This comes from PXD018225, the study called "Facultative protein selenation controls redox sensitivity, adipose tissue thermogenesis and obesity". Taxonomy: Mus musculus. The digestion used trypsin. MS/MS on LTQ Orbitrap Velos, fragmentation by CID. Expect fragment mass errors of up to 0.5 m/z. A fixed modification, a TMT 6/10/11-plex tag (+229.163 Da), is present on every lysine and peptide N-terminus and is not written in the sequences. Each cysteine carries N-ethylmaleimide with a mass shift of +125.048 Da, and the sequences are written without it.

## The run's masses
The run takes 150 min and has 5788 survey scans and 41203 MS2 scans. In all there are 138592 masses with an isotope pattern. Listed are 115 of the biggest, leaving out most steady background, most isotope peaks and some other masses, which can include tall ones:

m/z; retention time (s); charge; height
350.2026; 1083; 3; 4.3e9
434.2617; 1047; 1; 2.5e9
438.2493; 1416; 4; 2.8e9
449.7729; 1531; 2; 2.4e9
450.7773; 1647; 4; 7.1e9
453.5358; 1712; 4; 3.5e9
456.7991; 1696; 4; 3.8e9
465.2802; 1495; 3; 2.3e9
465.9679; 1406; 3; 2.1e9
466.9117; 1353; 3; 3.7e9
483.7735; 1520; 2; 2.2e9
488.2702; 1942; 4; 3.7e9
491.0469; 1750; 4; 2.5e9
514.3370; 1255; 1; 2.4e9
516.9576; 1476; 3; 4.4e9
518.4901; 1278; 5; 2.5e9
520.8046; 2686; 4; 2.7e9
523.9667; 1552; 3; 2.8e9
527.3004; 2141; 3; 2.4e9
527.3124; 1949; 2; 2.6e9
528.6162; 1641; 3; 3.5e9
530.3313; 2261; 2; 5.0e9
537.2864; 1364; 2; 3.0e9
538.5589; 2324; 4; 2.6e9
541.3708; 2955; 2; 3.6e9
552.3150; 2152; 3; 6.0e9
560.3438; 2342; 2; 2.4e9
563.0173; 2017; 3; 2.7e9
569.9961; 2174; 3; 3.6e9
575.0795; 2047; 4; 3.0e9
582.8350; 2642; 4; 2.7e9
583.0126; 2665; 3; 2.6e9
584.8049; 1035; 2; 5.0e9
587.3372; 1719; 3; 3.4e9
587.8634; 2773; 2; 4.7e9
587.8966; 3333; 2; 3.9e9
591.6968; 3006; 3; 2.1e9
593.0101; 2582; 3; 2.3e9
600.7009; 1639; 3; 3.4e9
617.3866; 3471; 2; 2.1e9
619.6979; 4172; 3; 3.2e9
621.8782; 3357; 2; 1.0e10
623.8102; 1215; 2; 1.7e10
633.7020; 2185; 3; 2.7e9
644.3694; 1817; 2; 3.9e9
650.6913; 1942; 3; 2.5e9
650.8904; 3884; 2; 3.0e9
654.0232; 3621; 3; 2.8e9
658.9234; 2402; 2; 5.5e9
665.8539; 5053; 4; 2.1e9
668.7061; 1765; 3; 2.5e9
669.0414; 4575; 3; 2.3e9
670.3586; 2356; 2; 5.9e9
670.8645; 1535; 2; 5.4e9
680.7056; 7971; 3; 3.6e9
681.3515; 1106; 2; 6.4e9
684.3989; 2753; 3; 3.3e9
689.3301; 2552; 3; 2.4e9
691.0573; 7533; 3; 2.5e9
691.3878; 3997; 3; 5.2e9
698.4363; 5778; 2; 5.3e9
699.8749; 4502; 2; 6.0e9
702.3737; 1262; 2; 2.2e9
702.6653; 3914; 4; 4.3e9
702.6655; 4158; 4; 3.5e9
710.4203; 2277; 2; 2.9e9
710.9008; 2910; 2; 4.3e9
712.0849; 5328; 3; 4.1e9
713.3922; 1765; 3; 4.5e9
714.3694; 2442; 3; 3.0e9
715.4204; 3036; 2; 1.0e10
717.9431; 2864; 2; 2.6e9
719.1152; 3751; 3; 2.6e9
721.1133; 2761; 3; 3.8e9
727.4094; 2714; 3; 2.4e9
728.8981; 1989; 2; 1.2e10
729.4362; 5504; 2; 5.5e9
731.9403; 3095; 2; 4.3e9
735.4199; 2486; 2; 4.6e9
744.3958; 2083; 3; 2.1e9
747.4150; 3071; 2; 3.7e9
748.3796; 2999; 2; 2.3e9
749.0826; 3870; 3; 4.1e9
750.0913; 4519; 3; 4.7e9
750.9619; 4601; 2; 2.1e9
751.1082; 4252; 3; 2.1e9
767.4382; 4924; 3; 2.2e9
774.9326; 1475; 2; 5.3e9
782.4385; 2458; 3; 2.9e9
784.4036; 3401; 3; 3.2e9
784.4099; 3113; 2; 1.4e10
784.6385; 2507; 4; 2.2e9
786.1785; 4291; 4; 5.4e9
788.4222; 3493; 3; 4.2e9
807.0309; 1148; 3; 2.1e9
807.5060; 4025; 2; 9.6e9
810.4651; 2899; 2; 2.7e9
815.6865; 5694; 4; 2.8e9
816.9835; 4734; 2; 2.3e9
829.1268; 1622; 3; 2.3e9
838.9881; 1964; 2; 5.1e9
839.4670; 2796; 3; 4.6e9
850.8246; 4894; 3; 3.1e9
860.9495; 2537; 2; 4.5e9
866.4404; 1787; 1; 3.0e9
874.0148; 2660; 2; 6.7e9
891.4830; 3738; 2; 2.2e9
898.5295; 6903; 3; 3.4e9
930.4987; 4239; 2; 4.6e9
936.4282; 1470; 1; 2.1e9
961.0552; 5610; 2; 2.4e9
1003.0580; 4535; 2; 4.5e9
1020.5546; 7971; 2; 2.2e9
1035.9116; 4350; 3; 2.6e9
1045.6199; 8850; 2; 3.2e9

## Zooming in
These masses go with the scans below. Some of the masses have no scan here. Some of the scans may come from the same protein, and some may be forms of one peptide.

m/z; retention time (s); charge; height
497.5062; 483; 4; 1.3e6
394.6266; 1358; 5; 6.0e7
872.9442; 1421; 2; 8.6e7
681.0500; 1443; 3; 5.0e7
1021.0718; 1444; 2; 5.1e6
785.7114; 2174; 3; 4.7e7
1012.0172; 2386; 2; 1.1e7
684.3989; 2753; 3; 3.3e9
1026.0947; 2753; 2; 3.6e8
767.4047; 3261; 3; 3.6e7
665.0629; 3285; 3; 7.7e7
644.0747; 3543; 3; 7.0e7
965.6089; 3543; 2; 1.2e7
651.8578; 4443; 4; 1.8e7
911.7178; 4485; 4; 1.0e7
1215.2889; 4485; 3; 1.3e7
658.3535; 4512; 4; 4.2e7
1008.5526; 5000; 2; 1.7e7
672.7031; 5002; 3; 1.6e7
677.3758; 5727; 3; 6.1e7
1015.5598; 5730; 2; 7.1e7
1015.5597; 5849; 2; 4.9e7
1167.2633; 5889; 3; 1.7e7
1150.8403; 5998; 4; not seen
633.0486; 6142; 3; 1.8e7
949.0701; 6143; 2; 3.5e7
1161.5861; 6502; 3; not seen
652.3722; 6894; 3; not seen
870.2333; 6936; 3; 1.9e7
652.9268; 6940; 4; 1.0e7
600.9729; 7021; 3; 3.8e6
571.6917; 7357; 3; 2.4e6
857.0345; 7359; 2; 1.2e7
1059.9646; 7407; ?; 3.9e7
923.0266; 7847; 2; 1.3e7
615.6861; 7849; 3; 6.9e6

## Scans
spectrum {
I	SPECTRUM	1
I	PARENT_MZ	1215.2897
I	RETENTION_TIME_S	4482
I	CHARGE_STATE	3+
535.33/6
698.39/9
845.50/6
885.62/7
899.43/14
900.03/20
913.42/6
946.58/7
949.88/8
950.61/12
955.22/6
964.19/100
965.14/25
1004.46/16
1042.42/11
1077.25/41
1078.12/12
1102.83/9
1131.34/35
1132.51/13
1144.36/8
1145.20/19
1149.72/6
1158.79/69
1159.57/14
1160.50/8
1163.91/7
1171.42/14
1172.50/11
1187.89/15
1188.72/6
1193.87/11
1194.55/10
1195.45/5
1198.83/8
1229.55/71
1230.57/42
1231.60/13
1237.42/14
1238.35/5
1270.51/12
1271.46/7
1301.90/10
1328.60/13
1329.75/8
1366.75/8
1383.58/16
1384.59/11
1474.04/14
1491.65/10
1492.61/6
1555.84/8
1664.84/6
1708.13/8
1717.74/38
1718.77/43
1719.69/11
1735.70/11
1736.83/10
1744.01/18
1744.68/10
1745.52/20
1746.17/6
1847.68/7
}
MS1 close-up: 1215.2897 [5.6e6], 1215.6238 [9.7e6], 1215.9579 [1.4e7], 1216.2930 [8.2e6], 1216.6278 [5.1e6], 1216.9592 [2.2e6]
Annotated peaks: 535.33: b3, 698.39: b4, 845.50: y9, 899.43: b12++, 913.42: b6, 946.58: y10, 964.19: b13++, 1042.42: b7, 1077.25: b15++, 1102.83: y18++, 1131.34: y19++, 1132.51: y11, 1149.72: b16-H2O++, 1158.79: b16++, 1171.42: b8, 1172.50: b8 M+1, 1187.89: y20++, 1229.55: y12, 1230.57: y12 M+1, 1237.42: y21++, 1270.51: b9, 1271.46: b9 M+1, 1301.90: y22++, 1328.60: y13, 1329.75: y13 M+1, 1383.58: b10, 1384.59: b10 M+1, 1474.04: y25++, 1491.65: y14, 1492.61: y14 M+1, 1717.74: y16, 1718.77: y16 M+1, 1735.70: b28++
Sequence: SSMYSQEEVLGKEPEYVPWTATSGPSGIR
How sure: high
Protein: Nuclear pore complex protein Nup133 (Nup133, Q8R0G9)

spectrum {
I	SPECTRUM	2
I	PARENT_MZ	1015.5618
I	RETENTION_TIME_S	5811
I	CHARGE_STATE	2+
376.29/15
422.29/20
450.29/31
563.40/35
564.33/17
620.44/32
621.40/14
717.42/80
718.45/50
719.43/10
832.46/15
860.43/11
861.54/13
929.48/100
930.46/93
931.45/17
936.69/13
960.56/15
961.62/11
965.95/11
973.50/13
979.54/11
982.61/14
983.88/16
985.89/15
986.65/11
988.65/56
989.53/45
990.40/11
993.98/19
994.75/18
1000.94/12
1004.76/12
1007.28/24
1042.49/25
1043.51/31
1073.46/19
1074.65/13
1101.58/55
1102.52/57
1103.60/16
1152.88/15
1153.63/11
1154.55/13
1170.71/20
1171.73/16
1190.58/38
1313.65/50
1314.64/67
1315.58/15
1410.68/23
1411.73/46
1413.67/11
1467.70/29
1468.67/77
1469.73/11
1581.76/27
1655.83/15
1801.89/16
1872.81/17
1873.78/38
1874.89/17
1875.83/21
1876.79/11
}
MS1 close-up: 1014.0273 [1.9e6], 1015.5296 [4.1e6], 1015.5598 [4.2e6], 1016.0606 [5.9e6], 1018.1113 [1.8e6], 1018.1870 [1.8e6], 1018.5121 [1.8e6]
Annotated peaks: 376.29: y1, 422.29: a2, 450.29: b2, 563.40: b3, 564.33: b3 M+1, 620.44: b4, 621.40: b4 M+1, 717.42: y3 or b5, 832.46: y4, 860.43: b6, 929.48: y5, 960.56: a7, 988.65: b7, 989.53: b7 M+1, 1042.49: y6, 1101.58: b8, 1170.71: y7, 1171.73: y7 M+1, 1313.65: y8, 1410.68: y9, 1467.70: y10
Sequence: GYLGPE(+14.02)QLPDCLK
How sure: medium
Protein: Malate dehydrogenase, mitochondrial (Mdh2, P08249), if the peptide is right

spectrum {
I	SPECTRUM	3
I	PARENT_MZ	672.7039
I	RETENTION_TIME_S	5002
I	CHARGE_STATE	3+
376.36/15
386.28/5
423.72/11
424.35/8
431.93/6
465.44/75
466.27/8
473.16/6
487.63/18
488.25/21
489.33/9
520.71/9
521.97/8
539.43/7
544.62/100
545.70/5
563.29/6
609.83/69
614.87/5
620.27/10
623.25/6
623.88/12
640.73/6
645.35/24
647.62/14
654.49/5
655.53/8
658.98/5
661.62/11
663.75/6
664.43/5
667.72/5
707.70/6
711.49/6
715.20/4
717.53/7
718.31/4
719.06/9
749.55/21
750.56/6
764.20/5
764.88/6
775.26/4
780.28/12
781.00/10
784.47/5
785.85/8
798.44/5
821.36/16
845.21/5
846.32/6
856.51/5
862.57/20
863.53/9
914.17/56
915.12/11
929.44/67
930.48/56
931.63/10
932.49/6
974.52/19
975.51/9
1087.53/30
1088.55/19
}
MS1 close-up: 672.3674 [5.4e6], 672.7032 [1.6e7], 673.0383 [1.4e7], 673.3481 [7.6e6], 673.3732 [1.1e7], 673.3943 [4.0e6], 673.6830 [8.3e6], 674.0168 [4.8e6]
Annotated peaks: 376.36: y1, 423.72: b6++, 465.44: y5++, 488.25: b7++, 489.33: y2, 521.97: y6++, 544.62: b8++, 563.29: b3, 620.27: b4, 821.36: b12++, 846.32: b6, 929.44: y5, 974.52: b7, 975.51: b7 M+1, 1087.53: b8, 1088.55: b8 M+1
Sequence: GYLGPEQLPDCLK
How sure: high
Protein: Malate dehydrogenase, mitochondrial (Mdh2, P08249)

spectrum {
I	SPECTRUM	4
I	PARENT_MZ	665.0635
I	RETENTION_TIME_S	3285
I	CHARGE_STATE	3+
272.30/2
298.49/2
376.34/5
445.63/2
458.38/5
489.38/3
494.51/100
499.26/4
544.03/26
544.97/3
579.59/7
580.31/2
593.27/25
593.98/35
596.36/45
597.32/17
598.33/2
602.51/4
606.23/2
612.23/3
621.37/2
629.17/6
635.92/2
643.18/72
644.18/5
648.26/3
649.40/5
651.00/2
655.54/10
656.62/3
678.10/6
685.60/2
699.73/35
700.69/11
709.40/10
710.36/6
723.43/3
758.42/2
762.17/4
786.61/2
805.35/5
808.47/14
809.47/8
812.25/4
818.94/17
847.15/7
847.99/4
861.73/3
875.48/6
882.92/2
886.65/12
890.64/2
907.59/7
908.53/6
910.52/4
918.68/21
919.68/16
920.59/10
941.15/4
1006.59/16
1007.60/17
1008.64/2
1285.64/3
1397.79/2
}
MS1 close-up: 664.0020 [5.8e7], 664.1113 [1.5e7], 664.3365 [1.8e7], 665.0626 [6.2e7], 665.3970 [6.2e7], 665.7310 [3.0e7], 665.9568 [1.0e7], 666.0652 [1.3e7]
Annotated peaks: 494.51: b4++, 499.26: y5, 544.03: b5++, 593.27: b6++, 596.36: y6, 597.32: y6 M+1, 643.18: b7++, 699.73: b8++, 709.40: y7, 710.36: y7 M+1, 808.47: y8, 809.47: y8 M+1, 861.73: b12++, 907.59: y9, 1006.59: y10, 1397.79: b8
Sequence: KGCDVVVIPAGVPR
How sure: high
Protein: Malate dehydrogenase, mitochondrial (Mdh2, P08249)

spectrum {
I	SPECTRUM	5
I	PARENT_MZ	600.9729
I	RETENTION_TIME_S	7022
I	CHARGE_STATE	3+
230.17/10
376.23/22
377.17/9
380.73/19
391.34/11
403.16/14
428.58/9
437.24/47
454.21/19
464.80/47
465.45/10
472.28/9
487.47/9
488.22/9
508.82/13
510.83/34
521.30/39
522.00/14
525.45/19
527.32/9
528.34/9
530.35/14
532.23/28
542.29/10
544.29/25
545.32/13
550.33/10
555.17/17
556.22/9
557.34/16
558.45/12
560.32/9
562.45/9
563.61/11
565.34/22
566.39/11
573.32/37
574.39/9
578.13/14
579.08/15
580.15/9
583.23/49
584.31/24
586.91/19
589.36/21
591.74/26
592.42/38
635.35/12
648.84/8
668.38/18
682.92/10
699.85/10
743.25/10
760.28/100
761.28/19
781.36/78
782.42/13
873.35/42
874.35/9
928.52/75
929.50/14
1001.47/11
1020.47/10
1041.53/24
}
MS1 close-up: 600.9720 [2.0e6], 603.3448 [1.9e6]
Annotated peaks: 380.73: y5++, 403.16: y3, 437.24: y6++, 464.80: b5++, 510.83: y7++, 521.30: b6++, 532.23: y4, 635.35: b7++, 668.38: b3, 699.85: b8++, 760.28: y5, 761.28: y5 M+1, 781.36: b4, 782.42: b4 M+1, 873.35: y6, 874.35: y6 M+1, 928.52: b5, 929.50: b5 M+1, 1020.47: y7, 1041.53: b6
Sequence: LPCIFICENNR
How sure: high
Protein: Pyruvate dehydrogenase E1 component subunit alpha, somatic form, mitochondrial (Pdha1, P35486)

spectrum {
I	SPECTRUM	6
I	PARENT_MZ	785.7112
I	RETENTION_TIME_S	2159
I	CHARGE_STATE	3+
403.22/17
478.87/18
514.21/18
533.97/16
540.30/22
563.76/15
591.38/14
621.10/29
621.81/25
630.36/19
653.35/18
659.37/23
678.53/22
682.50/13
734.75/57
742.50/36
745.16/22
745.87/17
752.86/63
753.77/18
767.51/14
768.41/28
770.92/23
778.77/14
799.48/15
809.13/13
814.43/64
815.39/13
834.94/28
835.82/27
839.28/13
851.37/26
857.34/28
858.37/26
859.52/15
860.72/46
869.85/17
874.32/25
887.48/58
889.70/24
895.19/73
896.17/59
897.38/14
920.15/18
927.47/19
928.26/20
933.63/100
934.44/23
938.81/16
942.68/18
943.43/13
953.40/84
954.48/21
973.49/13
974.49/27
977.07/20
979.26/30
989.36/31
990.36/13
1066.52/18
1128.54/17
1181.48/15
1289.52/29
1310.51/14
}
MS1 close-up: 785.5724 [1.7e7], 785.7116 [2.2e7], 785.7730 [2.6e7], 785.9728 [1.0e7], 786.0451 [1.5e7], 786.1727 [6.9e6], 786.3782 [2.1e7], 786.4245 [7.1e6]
Annotated peaks: 403.22: y2, 533.97: y9++, 540.30: y3, 591.38: y10++, 653.35: y4, 659.37: b5, 734.75: y13++, 768.41: y5, 839.28: y6, 887.48: b7, 953.40: y8, 954.48: y8 M+1, 974.49: b8, 977.07: b18++, 1066.52: y9, 1181.48: y10, 1289.52: b11, 1310.51: y11
Sequence: AATGEEVSAEDLGGADLHCR
How sure: high
Protein: Methylcrotonoyl-CoA carboxylase beta chain, mitochondrial (Mccc2, Q3ULD5)

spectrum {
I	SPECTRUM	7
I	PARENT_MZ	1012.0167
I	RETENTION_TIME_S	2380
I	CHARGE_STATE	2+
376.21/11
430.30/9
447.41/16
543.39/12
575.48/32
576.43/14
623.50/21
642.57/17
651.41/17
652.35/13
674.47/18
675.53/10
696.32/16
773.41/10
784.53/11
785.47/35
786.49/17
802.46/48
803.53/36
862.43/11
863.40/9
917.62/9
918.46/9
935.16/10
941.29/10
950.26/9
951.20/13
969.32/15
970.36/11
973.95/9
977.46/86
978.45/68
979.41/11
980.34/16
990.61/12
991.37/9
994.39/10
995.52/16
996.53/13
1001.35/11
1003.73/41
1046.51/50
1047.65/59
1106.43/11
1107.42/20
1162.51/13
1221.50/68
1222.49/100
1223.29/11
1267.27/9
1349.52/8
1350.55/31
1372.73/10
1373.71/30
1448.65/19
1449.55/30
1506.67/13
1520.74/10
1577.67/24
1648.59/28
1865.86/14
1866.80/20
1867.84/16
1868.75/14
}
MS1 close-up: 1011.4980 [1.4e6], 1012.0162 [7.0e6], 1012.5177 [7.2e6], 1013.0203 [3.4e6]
Annotated peaks: 376.21: y1, 430.30: y2-NH3, 447.41: y2, 575.48: y4, 576.43: y4 M+1, 651.41: b3, 674.47: y5, 675.53: y5 M+1, 784.53: y6-H2O, 785.47: y6-NH3, 786.49: y6-NH3 M+1, 802.46: y6, 862.43: b5, 917.62: y7, 977.46: b6, 978.45: b6 M+1, 1046.51: y8, 1106.43: b7, 1221.50: b8, 1349.52: b9, 1372.73: y11, 1448.65: b10
Sequence: Q(-17.03)YFPNDEDQVGAAK
How sure: medium
Protein: Prolyl 4-hydroxylase subunit alpha-1 (P4ha1, Q60715), if the peptide is right

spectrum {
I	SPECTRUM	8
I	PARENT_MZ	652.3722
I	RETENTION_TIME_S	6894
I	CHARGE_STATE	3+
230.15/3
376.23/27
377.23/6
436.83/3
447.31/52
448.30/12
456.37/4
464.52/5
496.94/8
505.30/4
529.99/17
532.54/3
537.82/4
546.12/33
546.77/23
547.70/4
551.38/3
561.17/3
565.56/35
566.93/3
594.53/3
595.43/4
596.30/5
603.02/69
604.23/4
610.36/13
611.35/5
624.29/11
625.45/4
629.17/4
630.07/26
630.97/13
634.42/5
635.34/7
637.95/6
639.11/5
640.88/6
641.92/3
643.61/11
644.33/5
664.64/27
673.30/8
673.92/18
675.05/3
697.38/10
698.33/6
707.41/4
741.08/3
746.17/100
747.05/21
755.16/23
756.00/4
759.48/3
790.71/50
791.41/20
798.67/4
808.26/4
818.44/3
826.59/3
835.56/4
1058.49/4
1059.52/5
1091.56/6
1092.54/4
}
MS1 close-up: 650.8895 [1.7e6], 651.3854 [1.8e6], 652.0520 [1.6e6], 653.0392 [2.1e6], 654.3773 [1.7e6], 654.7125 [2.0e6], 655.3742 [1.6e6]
Annotated peaks: 376.23: y1, 377.23: y1 M+1, 447.31: y2, 448.30: y2 M+1, 529.99: b8++, 565.56: b9++, 610.36: y3, 611.35: y3 M+1, 630.07: b10++, 664.64: y10++ or b11-H2O++, 673.30: b11++, 697.38: y4, 698.33: y4 M+1, 746.17: b12-H2O++, 755.16: b12++, 759.48: b5, 790.71: b13++, 826.59: y5, 1058.49: b8
Sequence: ALTLMLDAAESYAK
How sure: fairly high
Protein: Spatacsin (Spg11, Q3UHA3)

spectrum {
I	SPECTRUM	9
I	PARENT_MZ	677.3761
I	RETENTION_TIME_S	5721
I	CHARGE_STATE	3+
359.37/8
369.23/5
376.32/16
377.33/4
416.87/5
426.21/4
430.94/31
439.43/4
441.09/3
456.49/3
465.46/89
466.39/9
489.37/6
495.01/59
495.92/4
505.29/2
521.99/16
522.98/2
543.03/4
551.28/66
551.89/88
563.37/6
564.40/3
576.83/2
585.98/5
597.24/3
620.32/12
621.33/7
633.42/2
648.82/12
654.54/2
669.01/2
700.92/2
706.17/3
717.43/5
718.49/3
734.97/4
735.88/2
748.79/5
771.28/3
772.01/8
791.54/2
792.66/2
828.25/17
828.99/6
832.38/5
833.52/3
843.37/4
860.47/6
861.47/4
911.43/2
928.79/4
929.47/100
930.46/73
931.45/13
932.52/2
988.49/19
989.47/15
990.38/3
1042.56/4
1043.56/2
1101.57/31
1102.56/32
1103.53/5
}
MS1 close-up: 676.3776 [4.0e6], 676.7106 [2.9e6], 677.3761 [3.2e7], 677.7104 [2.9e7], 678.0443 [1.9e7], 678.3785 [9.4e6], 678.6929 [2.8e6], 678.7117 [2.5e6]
Relative to scan 3, this peptide measures about 14.02 Da heavier. Shared peaks include scan 3's b3, b4, y1, y2, y5, y5++ and y6++. Moved by the same mass, divided by the ion's charge: scan 3's b6 to 860.47, b6++ to 430.94, b7 to 988.49, b7++ to 495.01, b8 to 1101.57.
Annotated peaks: 359.37: y3++ or b5++, 376.32: y1, 377.33: y1 M+1, 430.94: b6++, 465.46: y5++, 489.37: y2, 495.01: b7++, 521.99: y6++, 551.28: b8++, 563.37: b3, 585.98: y7++, 620.32: b4, 828.25: b12++, 832.38: y4, 833.52: y4 M+1, 860.47: b6, 861.47: b6 M+1, 929.47: y5, 930.46: y5 M+1, 988.49: b7, 989.47: b7 M+1, 1042.56: y6, 1043.56: y6 M+1, 1101.57: b8
Sequence: GYLGPE(+14.02)QLPDCLK
How sure: fairly high
Protein: Malate dehydrogenase, mitochondrial (Mdh2, P08249)

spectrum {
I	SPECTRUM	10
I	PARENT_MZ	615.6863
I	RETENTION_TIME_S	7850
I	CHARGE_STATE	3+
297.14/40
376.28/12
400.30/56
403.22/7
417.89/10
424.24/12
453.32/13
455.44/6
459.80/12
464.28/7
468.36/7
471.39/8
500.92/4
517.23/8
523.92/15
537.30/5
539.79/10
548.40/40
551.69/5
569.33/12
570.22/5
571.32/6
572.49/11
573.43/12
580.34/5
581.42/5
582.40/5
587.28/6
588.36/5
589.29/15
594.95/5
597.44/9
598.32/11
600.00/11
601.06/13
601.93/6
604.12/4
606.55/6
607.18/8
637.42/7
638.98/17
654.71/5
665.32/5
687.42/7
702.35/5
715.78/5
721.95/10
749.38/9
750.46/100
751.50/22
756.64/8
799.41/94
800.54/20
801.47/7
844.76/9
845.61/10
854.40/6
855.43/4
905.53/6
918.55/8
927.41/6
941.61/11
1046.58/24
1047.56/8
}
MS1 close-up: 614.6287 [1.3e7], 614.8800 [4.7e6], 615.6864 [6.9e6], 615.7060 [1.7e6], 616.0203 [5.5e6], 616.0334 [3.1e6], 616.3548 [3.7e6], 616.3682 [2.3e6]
Annotated peaks: 400.30: y6++, 403.22: y3, 459.80: b6++, 464.28: y7++, 523.92: b7++, 548.40: y9++, 571.32: y4-H2O, 572.49: b8++, 589.29: y4, 637.42: b3, 702.35: y5, 721.95: b10++, 750.46: b4, 751.50: b4 M+1, 799.41: y6, 800.54: y6 M+1, 918.55: b6, 927.41: y7, 1046.58: b7, 1047.56: b7 M+1
Sequence: LFFLPAQPLWNNR
How sure: high
Protein: Double-strand-break repair protein rad21 homolog (Rad21, Q61550)

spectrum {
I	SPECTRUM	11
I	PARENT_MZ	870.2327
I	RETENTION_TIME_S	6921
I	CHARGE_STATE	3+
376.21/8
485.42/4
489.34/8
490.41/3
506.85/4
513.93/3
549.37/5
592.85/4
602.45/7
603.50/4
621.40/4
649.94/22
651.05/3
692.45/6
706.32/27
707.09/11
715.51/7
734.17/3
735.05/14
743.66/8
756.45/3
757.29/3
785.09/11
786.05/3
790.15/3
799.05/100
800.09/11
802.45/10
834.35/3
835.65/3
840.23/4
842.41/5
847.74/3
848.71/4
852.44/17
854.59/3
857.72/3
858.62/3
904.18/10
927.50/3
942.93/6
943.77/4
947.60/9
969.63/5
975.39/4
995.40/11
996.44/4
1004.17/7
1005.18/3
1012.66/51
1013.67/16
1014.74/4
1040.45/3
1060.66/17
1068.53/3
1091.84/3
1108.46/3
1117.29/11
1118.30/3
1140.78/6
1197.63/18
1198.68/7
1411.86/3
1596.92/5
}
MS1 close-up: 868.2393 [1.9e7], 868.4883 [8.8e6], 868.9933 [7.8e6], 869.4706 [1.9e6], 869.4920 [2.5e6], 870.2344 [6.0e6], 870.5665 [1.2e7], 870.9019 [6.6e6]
Annotated peaks: 376.21: y1, 485.42: b5++, 489.34: y2, 490.41: y2 M+1, 506.85: y7++, 513.93: b6++, 549.37: b7++, 592.85: b8++, 602.45: y3, 621.40: b9++, 649.94: b10++, 706.32: b11++, 715.51: y4, 735.05: b12++, 756.45: y13++, 799.05: b13++, 802.45: y5, 847.74: b14++, 904.18: b15++, 947.60: b16++, 969.63: b5, 995.40: b17-H2O++ or b17-NH3++, 1004.17: b17++, 1012.66: y7, 1013.67: y7 M+1, 1060.66: b18++, 1117.29: b19++, 1140.78: y8, 1197.63: y9, 1198.68: y9 M+1, 1411.86: b11, 1596.92: b13
Sequence: KVAVLGASGGIGQPLSLLLK
How sure: high
Protein: Malate dehydrogenase, mitochondrial (Mdh2, P08249)

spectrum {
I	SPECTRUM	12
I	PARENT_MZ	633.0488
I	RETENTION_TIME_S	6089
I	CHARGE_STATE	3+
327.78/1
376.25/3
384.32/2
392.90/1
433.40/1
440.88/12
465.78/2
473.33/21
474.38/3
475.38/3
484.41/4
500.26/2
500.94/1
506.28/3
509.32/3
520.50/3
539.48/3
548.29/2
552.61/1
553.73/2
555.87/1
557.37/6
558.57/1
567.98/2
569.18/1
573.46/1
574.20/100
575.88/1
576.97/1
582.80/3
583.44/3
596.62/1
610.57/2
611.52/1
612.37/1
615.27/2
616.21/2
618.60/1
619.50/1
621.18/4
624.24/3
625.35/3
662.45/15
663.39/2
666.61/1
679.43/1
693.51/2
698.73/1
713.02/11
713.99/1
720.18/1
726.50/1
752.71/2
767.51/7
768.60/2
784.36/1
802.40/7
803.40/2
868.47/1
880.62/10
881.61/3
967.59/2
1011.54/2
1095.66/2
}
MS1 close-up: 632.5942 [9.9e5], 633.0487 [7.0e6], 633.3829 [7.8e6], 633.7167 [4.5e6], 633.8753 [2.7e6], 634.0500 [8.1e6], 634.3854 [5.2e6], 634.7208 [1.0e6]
Annotated peaks: 376.25: y1, 440.88: b6++, 473.33: y2, 474.38: y2 M+1, 484.41: b7++, 500.26: y6-H2O++, 509.32: y6++, 574.20: y3, 713.02: b10++, 767.51: b5, 768.60: b5 M+1, 802.40: y4, 803.40: y4 M+1, 880.62: b6, 881.61: b6 M+1, 967.59: b7, 1095.66: b8
Sequence: TIIPLISQCTPK
How sure: high
Protein: Malate dehydrogenase, mitochondrial (Mdh2, P08249)

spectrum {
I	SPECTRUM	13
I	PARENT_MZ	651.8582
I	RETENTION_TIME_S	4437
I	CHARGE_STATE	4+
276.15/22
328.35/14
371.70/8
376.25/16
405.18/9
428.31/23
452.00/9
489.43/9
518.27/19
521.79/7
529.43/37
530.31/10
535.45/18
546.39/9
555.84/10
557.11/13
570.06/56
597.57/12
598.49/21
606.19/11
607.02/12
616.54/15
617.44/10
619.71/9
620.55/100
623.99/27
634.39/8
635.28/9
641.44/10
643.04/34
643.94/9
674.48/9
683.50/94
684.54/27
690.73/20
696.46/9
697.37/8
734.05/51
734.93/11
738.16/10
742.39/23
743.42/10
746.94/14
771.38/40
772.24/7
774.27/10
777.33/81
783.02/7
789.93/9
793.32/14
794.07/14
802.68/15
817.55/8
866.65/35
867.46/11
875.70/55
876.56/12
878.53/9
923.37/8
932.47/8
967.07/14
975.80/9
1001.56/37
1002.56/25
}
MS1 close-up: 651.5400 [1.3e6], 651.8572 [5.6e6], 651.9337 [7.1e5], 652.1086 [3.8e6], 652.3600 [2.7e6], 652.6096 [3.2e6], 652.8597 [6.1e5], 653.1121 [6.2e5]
Annotated peaks: 276.15: y2, 328.35: y5++, 371.70: y6++, 405.18: y3, 518.27: y4, 529.43: a3, 570.06: b8++, 606.19: y11++, 620.55: b9++, 683.50: y13++, 734.05: y14++, 742.39: y6, 743.42: y6 M+1, 746.94: b12++, 777.33: b20+++, 802.68: y15++, 817.55: b5, 866.65: b15-H2O++, 875.70: b15++, 975.80: b17++, 1001.56: b7, 1002.56: b7 M+1
Sequence: LTLYD(-18.01)IAHTPGVAADLSHIETR
How sure: low
Lower-ranked matches: LT(-18.01)LYDIAHTPGVAADLSHIETR (very low)
Same sequence; the site is what is uncertain.
Protein: Malate dehydrogenase, mitochondrial (Mdh2, P08249)

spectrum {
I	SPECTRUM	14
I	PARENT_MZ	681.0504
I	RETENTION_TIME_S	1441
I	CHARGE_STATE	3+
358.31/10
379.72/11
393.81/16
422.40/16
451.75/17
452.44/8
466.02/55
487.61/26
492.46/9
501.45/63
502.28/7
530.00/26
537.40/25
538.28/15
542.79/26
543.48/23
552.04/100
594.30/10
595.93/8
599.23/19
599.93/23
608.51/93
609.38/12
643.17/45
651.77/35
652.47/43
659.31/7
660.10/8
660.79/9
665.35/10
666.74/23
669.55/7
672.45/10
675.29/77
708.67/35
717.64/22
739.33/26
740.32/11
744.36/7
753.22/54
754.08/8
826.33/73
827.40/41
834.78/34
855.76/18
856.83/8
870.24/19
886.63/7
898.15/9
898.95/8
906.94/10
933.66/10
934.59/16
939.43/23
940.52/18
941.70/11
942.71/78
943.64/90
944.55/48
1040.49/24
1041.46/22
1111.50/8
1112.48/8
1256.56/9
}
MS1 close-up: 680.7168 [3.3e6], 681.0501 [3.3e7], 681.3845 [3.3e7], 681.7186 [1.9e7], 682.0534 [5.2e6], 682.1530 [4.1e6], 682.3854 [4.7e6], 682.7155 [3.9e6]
Annotated peaks: 358.31: b3++, 393.81: b4++, 422.40: b5++, 466.02: b6++, 501.45: b7++, 537.40: y5, 542.79: b8-H2O++, 552.04: b8++, 599.93: y12++, 608.51: b9++, 651.77: b10++, 675.29: prec-H2O+++, 717.64: b11++, 739.33: y7, 740.32: y7 M+1, 753.22: b12++, 826.33: y8, 827.40: y8 M+1, 834.78: b13++, 870.24: b14++, 939.43: y9, 940.52: y9 M+1, 1040.49: y10, 1111.50: y11
Sequence: KAGAGSATLSMAYAGAR
How sure: high
Protein: Malate dehydrogenase, mitochondrial (Mdh2, P08249)

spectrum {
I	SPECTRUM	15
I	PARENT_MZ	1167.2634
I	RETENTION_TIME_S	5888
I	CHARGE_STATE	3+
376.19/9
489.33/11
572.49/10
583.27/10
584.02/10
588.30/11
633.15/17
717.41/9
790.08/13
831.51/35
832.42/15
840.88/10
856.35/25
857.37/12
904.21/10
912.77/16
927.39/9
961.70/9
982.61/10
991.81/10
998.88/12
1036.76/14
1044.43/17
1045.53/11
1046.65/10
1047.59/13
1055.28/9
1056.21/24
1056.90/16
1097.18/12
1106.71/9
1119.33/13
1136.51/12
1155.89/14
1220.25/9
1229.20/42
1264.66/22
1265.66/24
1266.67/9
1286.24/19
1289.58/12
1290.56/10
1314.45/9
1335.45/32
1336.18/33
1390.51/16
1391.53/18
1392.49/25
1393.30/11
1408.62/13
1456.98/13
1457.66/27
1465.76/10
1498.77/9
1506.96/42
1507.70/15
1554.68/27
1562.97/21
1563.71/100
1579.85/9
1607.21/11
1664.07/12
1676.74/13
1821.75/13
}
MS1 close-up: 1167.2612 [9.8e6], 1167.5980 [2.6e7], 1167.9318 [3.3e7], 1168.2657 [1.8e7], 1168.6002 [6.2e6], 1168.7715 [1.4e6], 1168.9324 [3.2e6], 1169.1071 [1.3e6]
Annotated peaks: 376.19: y3, 489.33: y4, 583.27: b8++, 588.30: y5, 717.41: y6, 790.08: b11++, 831.51: y7, 832.42: y7 M+1, 840.88: b12++, 856.35: b5, 857.37: b5 M+1, 912.77: b14++, 961.70: y18++, 982.61: b16-H2O++, 991.81: b16++, 1044.43: y9, 1045.53: y9 M+1, 1097.18: b18-H2O++, 1264.66: b9, 1289.58: y11, 1290.56: y11 M+1, 1335.45: b22++, 1390.51: y12, 1392.49: b23++, 1456.98: b24++, 1562.97: b26++, 1676.74: y15
Sequence: LNDHFPLVVWQTGSGTQTNMNVNEVISNR
How sure: high
Protein: Fumarate hydratase, mitochondrial (Fh, P97807)

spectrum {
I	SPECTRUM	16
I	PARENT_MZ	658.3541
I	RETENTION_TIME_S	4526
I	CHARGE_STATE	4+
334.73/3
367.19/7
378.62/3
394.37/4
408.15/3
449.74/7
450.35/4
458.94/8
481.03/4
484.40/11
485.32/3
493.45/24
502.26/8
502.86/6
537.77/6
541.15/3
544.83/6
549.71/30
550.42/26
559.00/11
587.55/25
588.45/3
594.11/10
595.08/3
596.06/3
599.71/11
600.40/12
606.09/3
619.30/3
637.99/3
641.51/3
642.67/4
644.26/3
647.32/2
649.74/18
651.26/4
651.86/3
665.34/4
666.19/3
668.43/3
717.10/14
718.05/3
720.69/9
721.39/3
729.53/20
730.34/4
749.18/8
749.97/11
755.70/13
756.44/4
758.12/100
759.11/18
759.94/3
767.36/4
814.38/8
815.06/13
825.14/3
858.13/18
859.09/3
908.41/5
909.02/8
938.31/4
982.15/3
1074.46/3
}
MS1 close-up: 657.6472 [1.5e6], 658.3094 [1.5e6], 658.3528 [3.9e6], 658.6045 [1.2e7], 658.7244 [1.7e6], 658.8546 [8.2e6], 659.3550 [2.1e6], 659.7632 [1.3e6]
Annotated peaks: 367.19: b1, 458.94: b6++, 493.45: a3 or b7-H2O++, 559.00: b8++, 587.55: b9++, 619.30: y3, 668.43: b4, 717.10: b11++, 729.53: y10++, 755.70: y18+++, 756.44: y4, 758.12: y11++, 767.36: b12++, 814.38: y12++, 825.14: b13++, 858.13: y13++, 982.15: y15++
Sequence: HPGFFTSIGQMTDLIHNEK
How sure: high
Protein: Prolyl 4-hydroxylase subunit alpha-1 (P4ha1, Q60715)

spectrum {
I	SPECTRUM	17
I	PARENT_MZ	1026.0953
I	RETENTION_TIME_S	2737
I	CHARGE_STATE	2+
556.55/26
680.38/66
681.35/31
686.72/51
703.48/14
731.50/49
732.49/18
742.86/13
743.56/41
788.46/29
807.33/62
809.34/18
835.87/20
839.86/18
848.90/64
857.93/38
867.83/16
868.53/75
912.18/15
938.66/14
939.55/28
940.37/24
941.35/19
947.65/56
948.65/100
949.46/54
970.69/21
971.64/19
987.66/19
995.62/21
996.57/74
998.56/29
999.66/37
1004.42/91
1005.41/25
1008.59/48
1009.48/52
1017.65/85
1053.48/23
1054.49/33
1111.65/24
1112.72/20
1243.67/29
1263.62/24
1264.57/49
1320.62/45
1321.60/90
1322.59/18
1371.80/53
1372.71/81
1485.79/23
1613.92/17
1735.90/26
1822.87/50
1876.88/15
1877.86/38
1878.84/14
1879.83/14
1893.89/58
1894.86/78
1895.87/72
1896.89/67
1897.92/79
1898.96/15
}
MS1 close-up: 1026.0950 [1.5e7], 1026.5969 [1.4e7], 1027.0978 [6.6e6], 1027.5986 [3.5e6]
Annotated peaks: 556.55: b7++, 680.38: y5, 681.35: y5 M+1, 703.48: a3, 731.50: b3, 732.49: b3 M+1, 788.46: b4, 809.34: y6, 839.86: y12++, 970.69: a6, 998.56: b6, 1053.48: y8, 1111.65: b7, 1112.72: b7 M+1, 1263.62: y10, 1320.62: y11, 1371.80: b9, 1876.88: b13
Sequence: SGKGPILMELQTYR
How sure: high
Protein: Pyruvate dehydrogenase E1 component subunit alpha, somatic form, mitochondrial (Pdha1, P35486)

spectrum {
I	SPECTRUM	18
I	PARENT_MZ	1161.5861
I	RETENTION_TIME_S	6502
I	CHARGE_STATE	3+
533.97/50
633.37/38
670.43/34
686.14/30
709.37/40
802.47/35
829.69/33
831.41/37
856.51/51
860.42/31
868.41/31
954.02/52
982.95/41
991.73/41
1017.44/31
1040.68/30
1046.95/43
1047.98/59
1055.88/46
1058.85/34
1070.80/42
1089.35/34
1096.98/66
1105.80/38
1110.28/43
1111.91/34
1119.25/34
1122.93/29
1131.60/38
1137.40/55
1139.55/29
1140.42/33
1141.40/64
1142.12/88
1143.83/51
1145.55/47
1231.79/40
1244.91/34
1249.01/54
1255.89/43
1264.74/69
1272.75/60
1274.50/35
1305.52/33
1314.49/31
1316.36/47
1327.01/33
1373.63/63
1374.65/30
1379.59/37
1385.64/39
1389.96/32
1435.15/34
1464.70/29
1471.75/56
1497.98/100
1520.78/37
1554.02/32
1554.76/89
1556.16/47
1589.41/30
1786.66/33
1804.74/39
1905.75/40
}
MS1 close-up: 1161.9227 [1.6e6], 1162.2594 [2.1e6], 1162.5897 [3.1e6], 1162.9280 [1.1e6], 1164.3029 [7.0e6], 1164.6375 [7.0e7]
Annotated peaks: 533.97: b7++, 709.37: b4, 831.41: y7, 856.51: b5, 991.73: b16++, 1017.44: y19++, 1055.88: b17++, 1110.28: y20++, 1264.74: b9, 1272.75: y11, 1314.49: y24++, 1327.01: b22++, 1373.63: y12, 1374.65: y12 M+1, 1497.98: b25++, 1554.76: b26++
Sequence: LNDHFPLVVWQTGSGTQTNMN(-17.03)VNEVISNR
How sure: very low
Lower-ranked matches: LNDHFPLVVWQTGSGTQTN(-17.03)MNVNEVISNR (very low)
Same sequence; the site is what is uncertain.
Protein: Fumarate hydratase, mitochondrial (Fh, P97807), if the peptide is right

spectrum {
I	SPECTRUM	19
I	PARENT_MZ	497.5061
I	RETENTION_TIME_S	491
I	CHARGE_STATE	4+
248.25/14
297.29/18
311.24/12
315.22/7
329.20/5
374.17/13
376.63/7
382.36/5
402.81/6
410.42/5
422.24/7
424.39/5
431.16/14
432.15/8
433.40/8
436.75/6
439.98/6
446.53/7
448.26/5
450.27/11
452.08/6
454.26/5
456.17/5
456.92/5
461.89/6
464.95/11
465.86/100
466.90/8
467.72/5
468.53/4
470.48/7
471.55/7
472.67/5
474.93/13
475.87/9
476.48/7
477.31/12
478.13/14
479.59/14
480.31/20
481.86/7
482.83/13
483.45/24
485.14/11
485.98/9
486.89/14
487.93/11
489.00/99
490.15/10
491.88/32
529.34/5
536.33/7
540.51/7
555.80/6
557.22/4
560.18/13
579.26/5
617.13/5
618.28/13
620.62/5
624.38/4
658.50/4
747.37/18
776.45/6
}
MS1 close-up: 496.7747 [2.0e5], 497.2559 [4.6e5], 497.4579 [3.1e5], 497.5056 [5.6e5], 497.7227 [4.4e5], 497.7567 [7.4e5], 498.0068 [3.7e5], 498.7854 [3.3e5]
Annotated peaks: no ion series assigned
Sequence: no peptide assigned

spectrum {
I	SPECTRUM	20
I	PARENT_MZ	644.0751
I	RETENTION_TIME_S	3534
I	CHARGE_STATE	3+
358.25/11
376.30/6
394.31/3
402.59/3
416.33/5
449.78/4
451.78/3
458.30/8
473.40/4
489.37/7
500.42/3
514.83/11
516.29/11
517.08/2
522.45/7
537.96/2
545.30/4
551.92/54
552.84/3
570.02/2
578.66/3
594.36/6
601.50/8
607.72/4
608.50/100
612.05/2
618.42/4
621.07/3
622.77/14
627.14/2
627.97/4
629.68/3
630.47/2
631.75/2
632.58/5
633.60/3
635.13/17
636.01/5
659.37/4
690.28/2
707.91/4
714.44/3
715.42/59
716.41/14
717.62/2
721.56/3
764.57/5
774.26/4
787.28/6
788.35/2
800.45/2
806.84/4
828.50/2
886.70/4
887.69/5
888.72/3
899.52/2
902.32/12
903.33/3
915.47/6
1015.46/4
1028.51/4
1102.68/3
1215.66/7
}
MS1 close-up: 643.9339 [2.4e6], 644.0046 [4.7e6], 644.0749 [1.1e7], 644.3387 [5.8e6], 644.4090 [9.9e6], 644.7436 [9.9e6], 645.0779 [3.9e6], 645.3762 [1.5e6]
Annotated peaks: 358.25: y1-H2O or y4++, 376.30: y1, 489.37: y2, 514.83: y7++, 516.29: b5++, 551.92: b6++, 608.50: b7++, 618.42: y3, 715.42: y4, 716.41: y4 M+1, 721.56: b9++, 828.50: y5, 899.52: y6, 902.32: b4, 903.33: b4 M+1, 1028.51: y7, 1102.68: b6, 1215.66: b7
Sequence: KMIAEAIPELK
How sure: high
Protein: Malate dehydrogenase, mitochondrial (Mdh2, P08249)

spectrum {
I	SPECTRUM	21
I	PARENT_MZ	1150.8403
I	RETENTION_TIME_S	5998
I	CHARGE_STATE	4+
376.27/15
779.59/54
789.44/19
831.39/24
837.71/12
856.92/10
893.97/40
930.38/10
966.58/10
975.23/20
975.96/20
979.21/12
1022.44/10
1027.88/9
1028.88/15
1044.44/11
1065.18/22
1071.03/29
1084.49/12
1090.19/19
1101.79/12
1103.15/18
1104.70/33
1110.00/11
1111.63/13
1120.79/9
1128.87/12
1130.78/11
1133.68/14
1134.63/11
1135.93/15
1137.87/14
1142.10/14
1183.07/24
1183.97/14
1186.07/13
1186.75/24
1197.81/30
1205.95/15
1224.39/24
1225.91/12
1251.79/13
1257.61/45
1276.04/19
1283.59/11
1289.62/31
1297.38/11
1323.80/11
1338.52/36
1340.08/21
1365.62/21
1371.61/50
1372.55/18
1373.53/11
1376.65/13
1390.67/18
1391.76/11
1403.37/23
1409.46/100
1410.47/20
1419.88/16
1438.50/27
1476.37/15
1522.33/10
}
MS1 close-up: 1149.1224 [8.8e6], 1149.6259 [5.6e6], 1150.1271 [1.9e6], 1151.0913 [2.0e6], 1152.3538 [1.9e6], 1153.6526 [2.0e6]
Compared with scan 15, this peptide measures about 1100.56 Da heavier. Recurring here: that scan's y3, y7, y9, y11 and y12. Shifted by that mass, divided by the ion's charge: scan 15's b8++ to 1133.68 (b17++ here), b11++ to 1340.08 (b20++ here).
Annotated peaks: 376.27: y3, 779.59: b11++, 831.39: y7, 893.97: b20+++, 930.38: y8, 979.21: b14++, 1044.44: y9, 1104.70: b27+++, 1133.68: b17++, 1183.07: b18++, 1257.61: b31+++, 1276.04: b19++, 1289.62: y11, 1338.52: b33+++, 1340.08: b20++, 1371.61: b34+++, 1390.67: y12, 1391.76: y12 M+1, 1409.46: b35+++, 1476.37: b37+++, 1522.33: y27++
Sequence: AADEVAEGKLN(+0.98)DHFPLVVWQTGSGTQTNMNVNEVISNR
How sure: fairly high
Protein: Fumarate hydratase, mitochondrial (Fh, P97807)

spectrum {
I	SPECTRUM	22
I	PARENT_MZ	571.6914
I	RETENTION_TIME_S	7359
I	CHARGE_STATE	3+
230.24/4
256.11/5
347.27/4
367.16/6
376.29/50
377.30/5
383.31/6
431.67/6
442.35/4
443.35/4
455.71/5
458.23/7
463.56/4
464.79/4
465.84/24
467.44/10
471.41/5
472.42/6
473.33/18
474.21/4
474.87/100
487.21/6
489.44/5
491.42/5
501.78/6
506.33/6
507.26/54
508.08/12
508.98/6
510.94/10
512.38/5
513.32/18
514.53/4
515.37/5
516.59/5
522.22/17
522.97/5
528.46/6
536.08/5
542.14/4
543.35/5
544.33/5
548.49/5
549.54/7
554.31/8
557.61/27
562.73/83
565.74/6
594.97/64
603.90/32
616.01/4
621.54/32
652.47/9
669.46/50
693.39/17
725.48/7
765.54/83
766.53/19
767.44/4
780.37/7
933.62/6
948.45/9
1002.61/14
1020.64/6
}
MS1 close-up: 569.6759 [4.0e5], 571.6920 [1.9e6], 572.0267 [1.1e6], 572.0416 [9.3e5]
Annotated peaks: 376.29: y1, 377.30: y1 M+1, 383.31: b5++, 442.35: b2, 465.84: y6-H2O++, 467.44: b7++, 474.87: y6++, 507.26: y2, 508.08: y2 M+1, 510.94: b8++, 594.97: b9-H2O++, 603.90: b9++, 652.47: b4, 669.46: b10++, 693.39: y3, 765.54: b5, 766.53: b5 M+1, 780.37: y4, 933.62: b7, 948.45: y6, 1002.61: b8-H2O, 1020.64: b8
Sequence: VLPIIPASWMK
How sure: high
Protein: Spatacsin (Spg11, Q3UHA3)

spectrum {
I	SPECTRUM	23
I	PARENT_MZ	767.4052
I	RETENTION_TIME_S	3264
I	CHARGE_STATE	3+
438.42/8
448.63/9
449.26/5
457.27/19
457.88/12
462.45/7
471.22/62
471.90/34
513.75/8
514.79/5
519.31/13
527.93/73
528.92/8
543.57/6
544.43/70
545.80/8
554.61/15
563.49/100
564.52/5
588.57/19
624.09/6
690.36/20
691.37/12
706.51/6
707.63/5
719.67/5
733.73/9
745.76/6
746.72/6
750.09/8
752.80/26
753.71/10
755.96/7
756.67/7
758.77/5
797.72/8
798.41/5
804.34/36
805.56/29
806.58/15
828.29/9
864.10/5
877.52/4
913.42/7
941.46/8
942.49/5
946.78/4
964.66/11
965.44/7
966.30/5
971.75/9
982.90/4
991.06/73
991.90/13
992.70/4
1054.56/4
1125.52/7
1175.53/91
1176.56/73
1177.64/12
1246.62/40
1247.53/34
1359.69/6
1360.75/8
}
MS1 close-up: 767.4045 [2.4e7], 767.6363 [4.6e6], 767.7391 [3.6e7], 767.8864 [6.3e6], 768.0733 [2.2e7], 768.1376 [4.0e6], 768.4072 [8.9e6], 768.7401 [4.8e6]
Annotated peaks: 471.22: b6++, 527.93: b7++, 563.49: b8++, 588.57: y10++, 624.09: y11++, 690.36: b4, 706.51: y6, 733.73: b11++, 797.72: b12++ or y14-NH3++, 804.34: b5, 941.46: b6, 942.49: b6 M+1, 964.66: b15++ or y8, 1054.56: b7, 1125.52: b8, 1175.53: y10, 1176.56: y10 M+1, 1246.62: y11, 1247.53: y11 M+1, 1359.69: y12
Sequence: MLTDNHLAPNEEYGLVVR
How sure: high
Protein: Spatacsin (Spg11, Q3UHA3)

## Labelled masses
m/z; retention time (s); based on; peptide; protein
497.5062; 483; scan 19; unknown; -
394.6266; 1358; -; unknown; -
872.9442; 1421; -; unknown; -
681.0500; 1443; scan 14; KAGAGSATLSMAYAGAR; Mdh2
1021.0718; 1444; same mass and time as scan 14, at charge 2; KAGAGSATLSMAYAGAR; Mdh2
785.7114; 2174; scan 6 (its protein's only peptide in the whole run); AATGEEVSAEDLGGADLHCR; Mccc2 (rests on one peptide)
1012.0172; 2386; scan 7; Q(-17.03)YFPNDEDQVGAAK (uncertain); P4ha1, if the peptide is right
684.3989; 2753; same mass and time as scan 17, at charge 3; SGKGPILMELQTYR; Pdha1
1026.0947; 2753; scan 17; SGKGPILMELQTYR; Pdha1
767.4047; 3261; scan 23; MLTDNHLAPNEEYGLVVR; Spg11
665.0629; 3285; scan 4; KGCDVVVIPAGVPR; Mdh2
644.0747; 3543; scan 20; KMIAEAIPELK; Mdh2
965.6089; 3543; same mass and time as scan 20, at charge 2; KMIAEAIPELK; Mdh2
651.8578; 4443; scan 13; LTLYD(-18.01)IAHTPGVAADLSHIETR (site uncertain); Mdh2
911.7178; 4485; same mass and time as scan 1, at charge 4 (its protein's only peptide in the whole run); SSMYSQEEVLGKEPEYVPWTATSGPSGIR; Nup133 (rests on one peptide)
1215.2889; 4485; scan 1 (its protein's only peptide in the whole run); SSMYSQEEVLGKEPEYVPWTATSGPSGIR; Nup133 (rests on one peptide)
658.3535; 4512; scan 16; HPGFFTSIGQMTDLIHNEK; P4ha1
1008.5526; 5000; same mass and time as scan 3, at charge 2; GYLGPEQLPDCLK; Mdh2
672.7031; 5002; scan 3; GYLGPEQLPDCLK; Mdh2
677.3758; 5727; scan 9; GYLGPE(+14.02)QLPDCLK; Mdh2
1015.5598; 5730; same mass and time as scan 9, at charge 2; GYLGPE(+14.02)QLPDCLK; Mdh2
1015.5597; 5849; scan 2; GYLGPE(+14.02)QLPDCLK (uncertain); Mdh2, if the peptide is right
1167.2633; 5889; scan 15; LNDHFPLVVWQTGSGTQTNMNVNEVISNR; Fh
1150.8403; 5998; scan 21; AADEVAEGKLN(+0.98)DHFPLVVWQTGSGTQTNMNVNEVISNR; Fh
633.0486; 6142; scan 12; TIIPLISQCTPK; Mdh2
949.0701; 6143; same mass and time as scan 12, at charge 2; TIIPLISQCTPK; Mdh2
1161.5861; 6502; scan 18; LNDHFPLVVWQTGSGTQTNMN(-17.03)VNEVISNR (only a guess); Fh, if the peptide is right
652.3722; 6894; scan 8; ALTLMLDAAESYAK; Spg11
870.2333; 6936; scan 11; KVAVLGASGGIGQPLSLLLK; Mdh2
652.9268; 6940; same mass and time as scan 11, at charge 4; KVAVLGASGGIGQPLSLLLK; Mdh2
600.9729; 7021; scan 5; LPCIFICENNR; Pdha1
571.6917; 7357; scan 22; VLPIIPASWMK; Spg11
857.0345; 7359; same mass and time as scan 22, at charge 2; VLPIIPASWMK; Spg11
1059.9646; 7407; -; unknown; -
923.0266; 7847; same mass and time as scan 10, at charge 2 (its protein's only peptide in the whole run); LFFLPAQPLWNNR; Rad21 (rests on one peptide)
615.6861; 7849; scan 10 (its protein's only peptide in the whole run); LFFLPAQPLWNNR; Rad21 (rests on one peptide)

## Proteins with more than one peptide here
- Scans 3, 4, 9, 11, 12, 13, 14 and 20: 7 peptides of Malate dehydrogenase, mitochondrial (Mdh2, P08249). These scans cover residues 26-45, 53-74, 79-104, 204-215, 241-257 and 314-324 of its 338 residues. Scan 2 may belong here too.
- Scans 5 and 17: 2 peptides of Pyruvate dehydrogenase E1 component subunit alpha, somatic form, mitochondrial (Pdha1, P35486). These scans cover residues 216-226 and 275-288 of its 390 residues.
- Scans 8, 22 and 23: 3 peptides of Spatacsin (Spg11, Q3UHA3). These scans cover residues 1575-1585, 2131-2148 and 2255-2268 of its 2430 residues.
- Scans 15 and 21: 2 peptides of Fumarate hydratase, mitochondrial (Fh, P97807). These scans cover residues 120-157 of its 507 residues. Scan 18 may belong here too.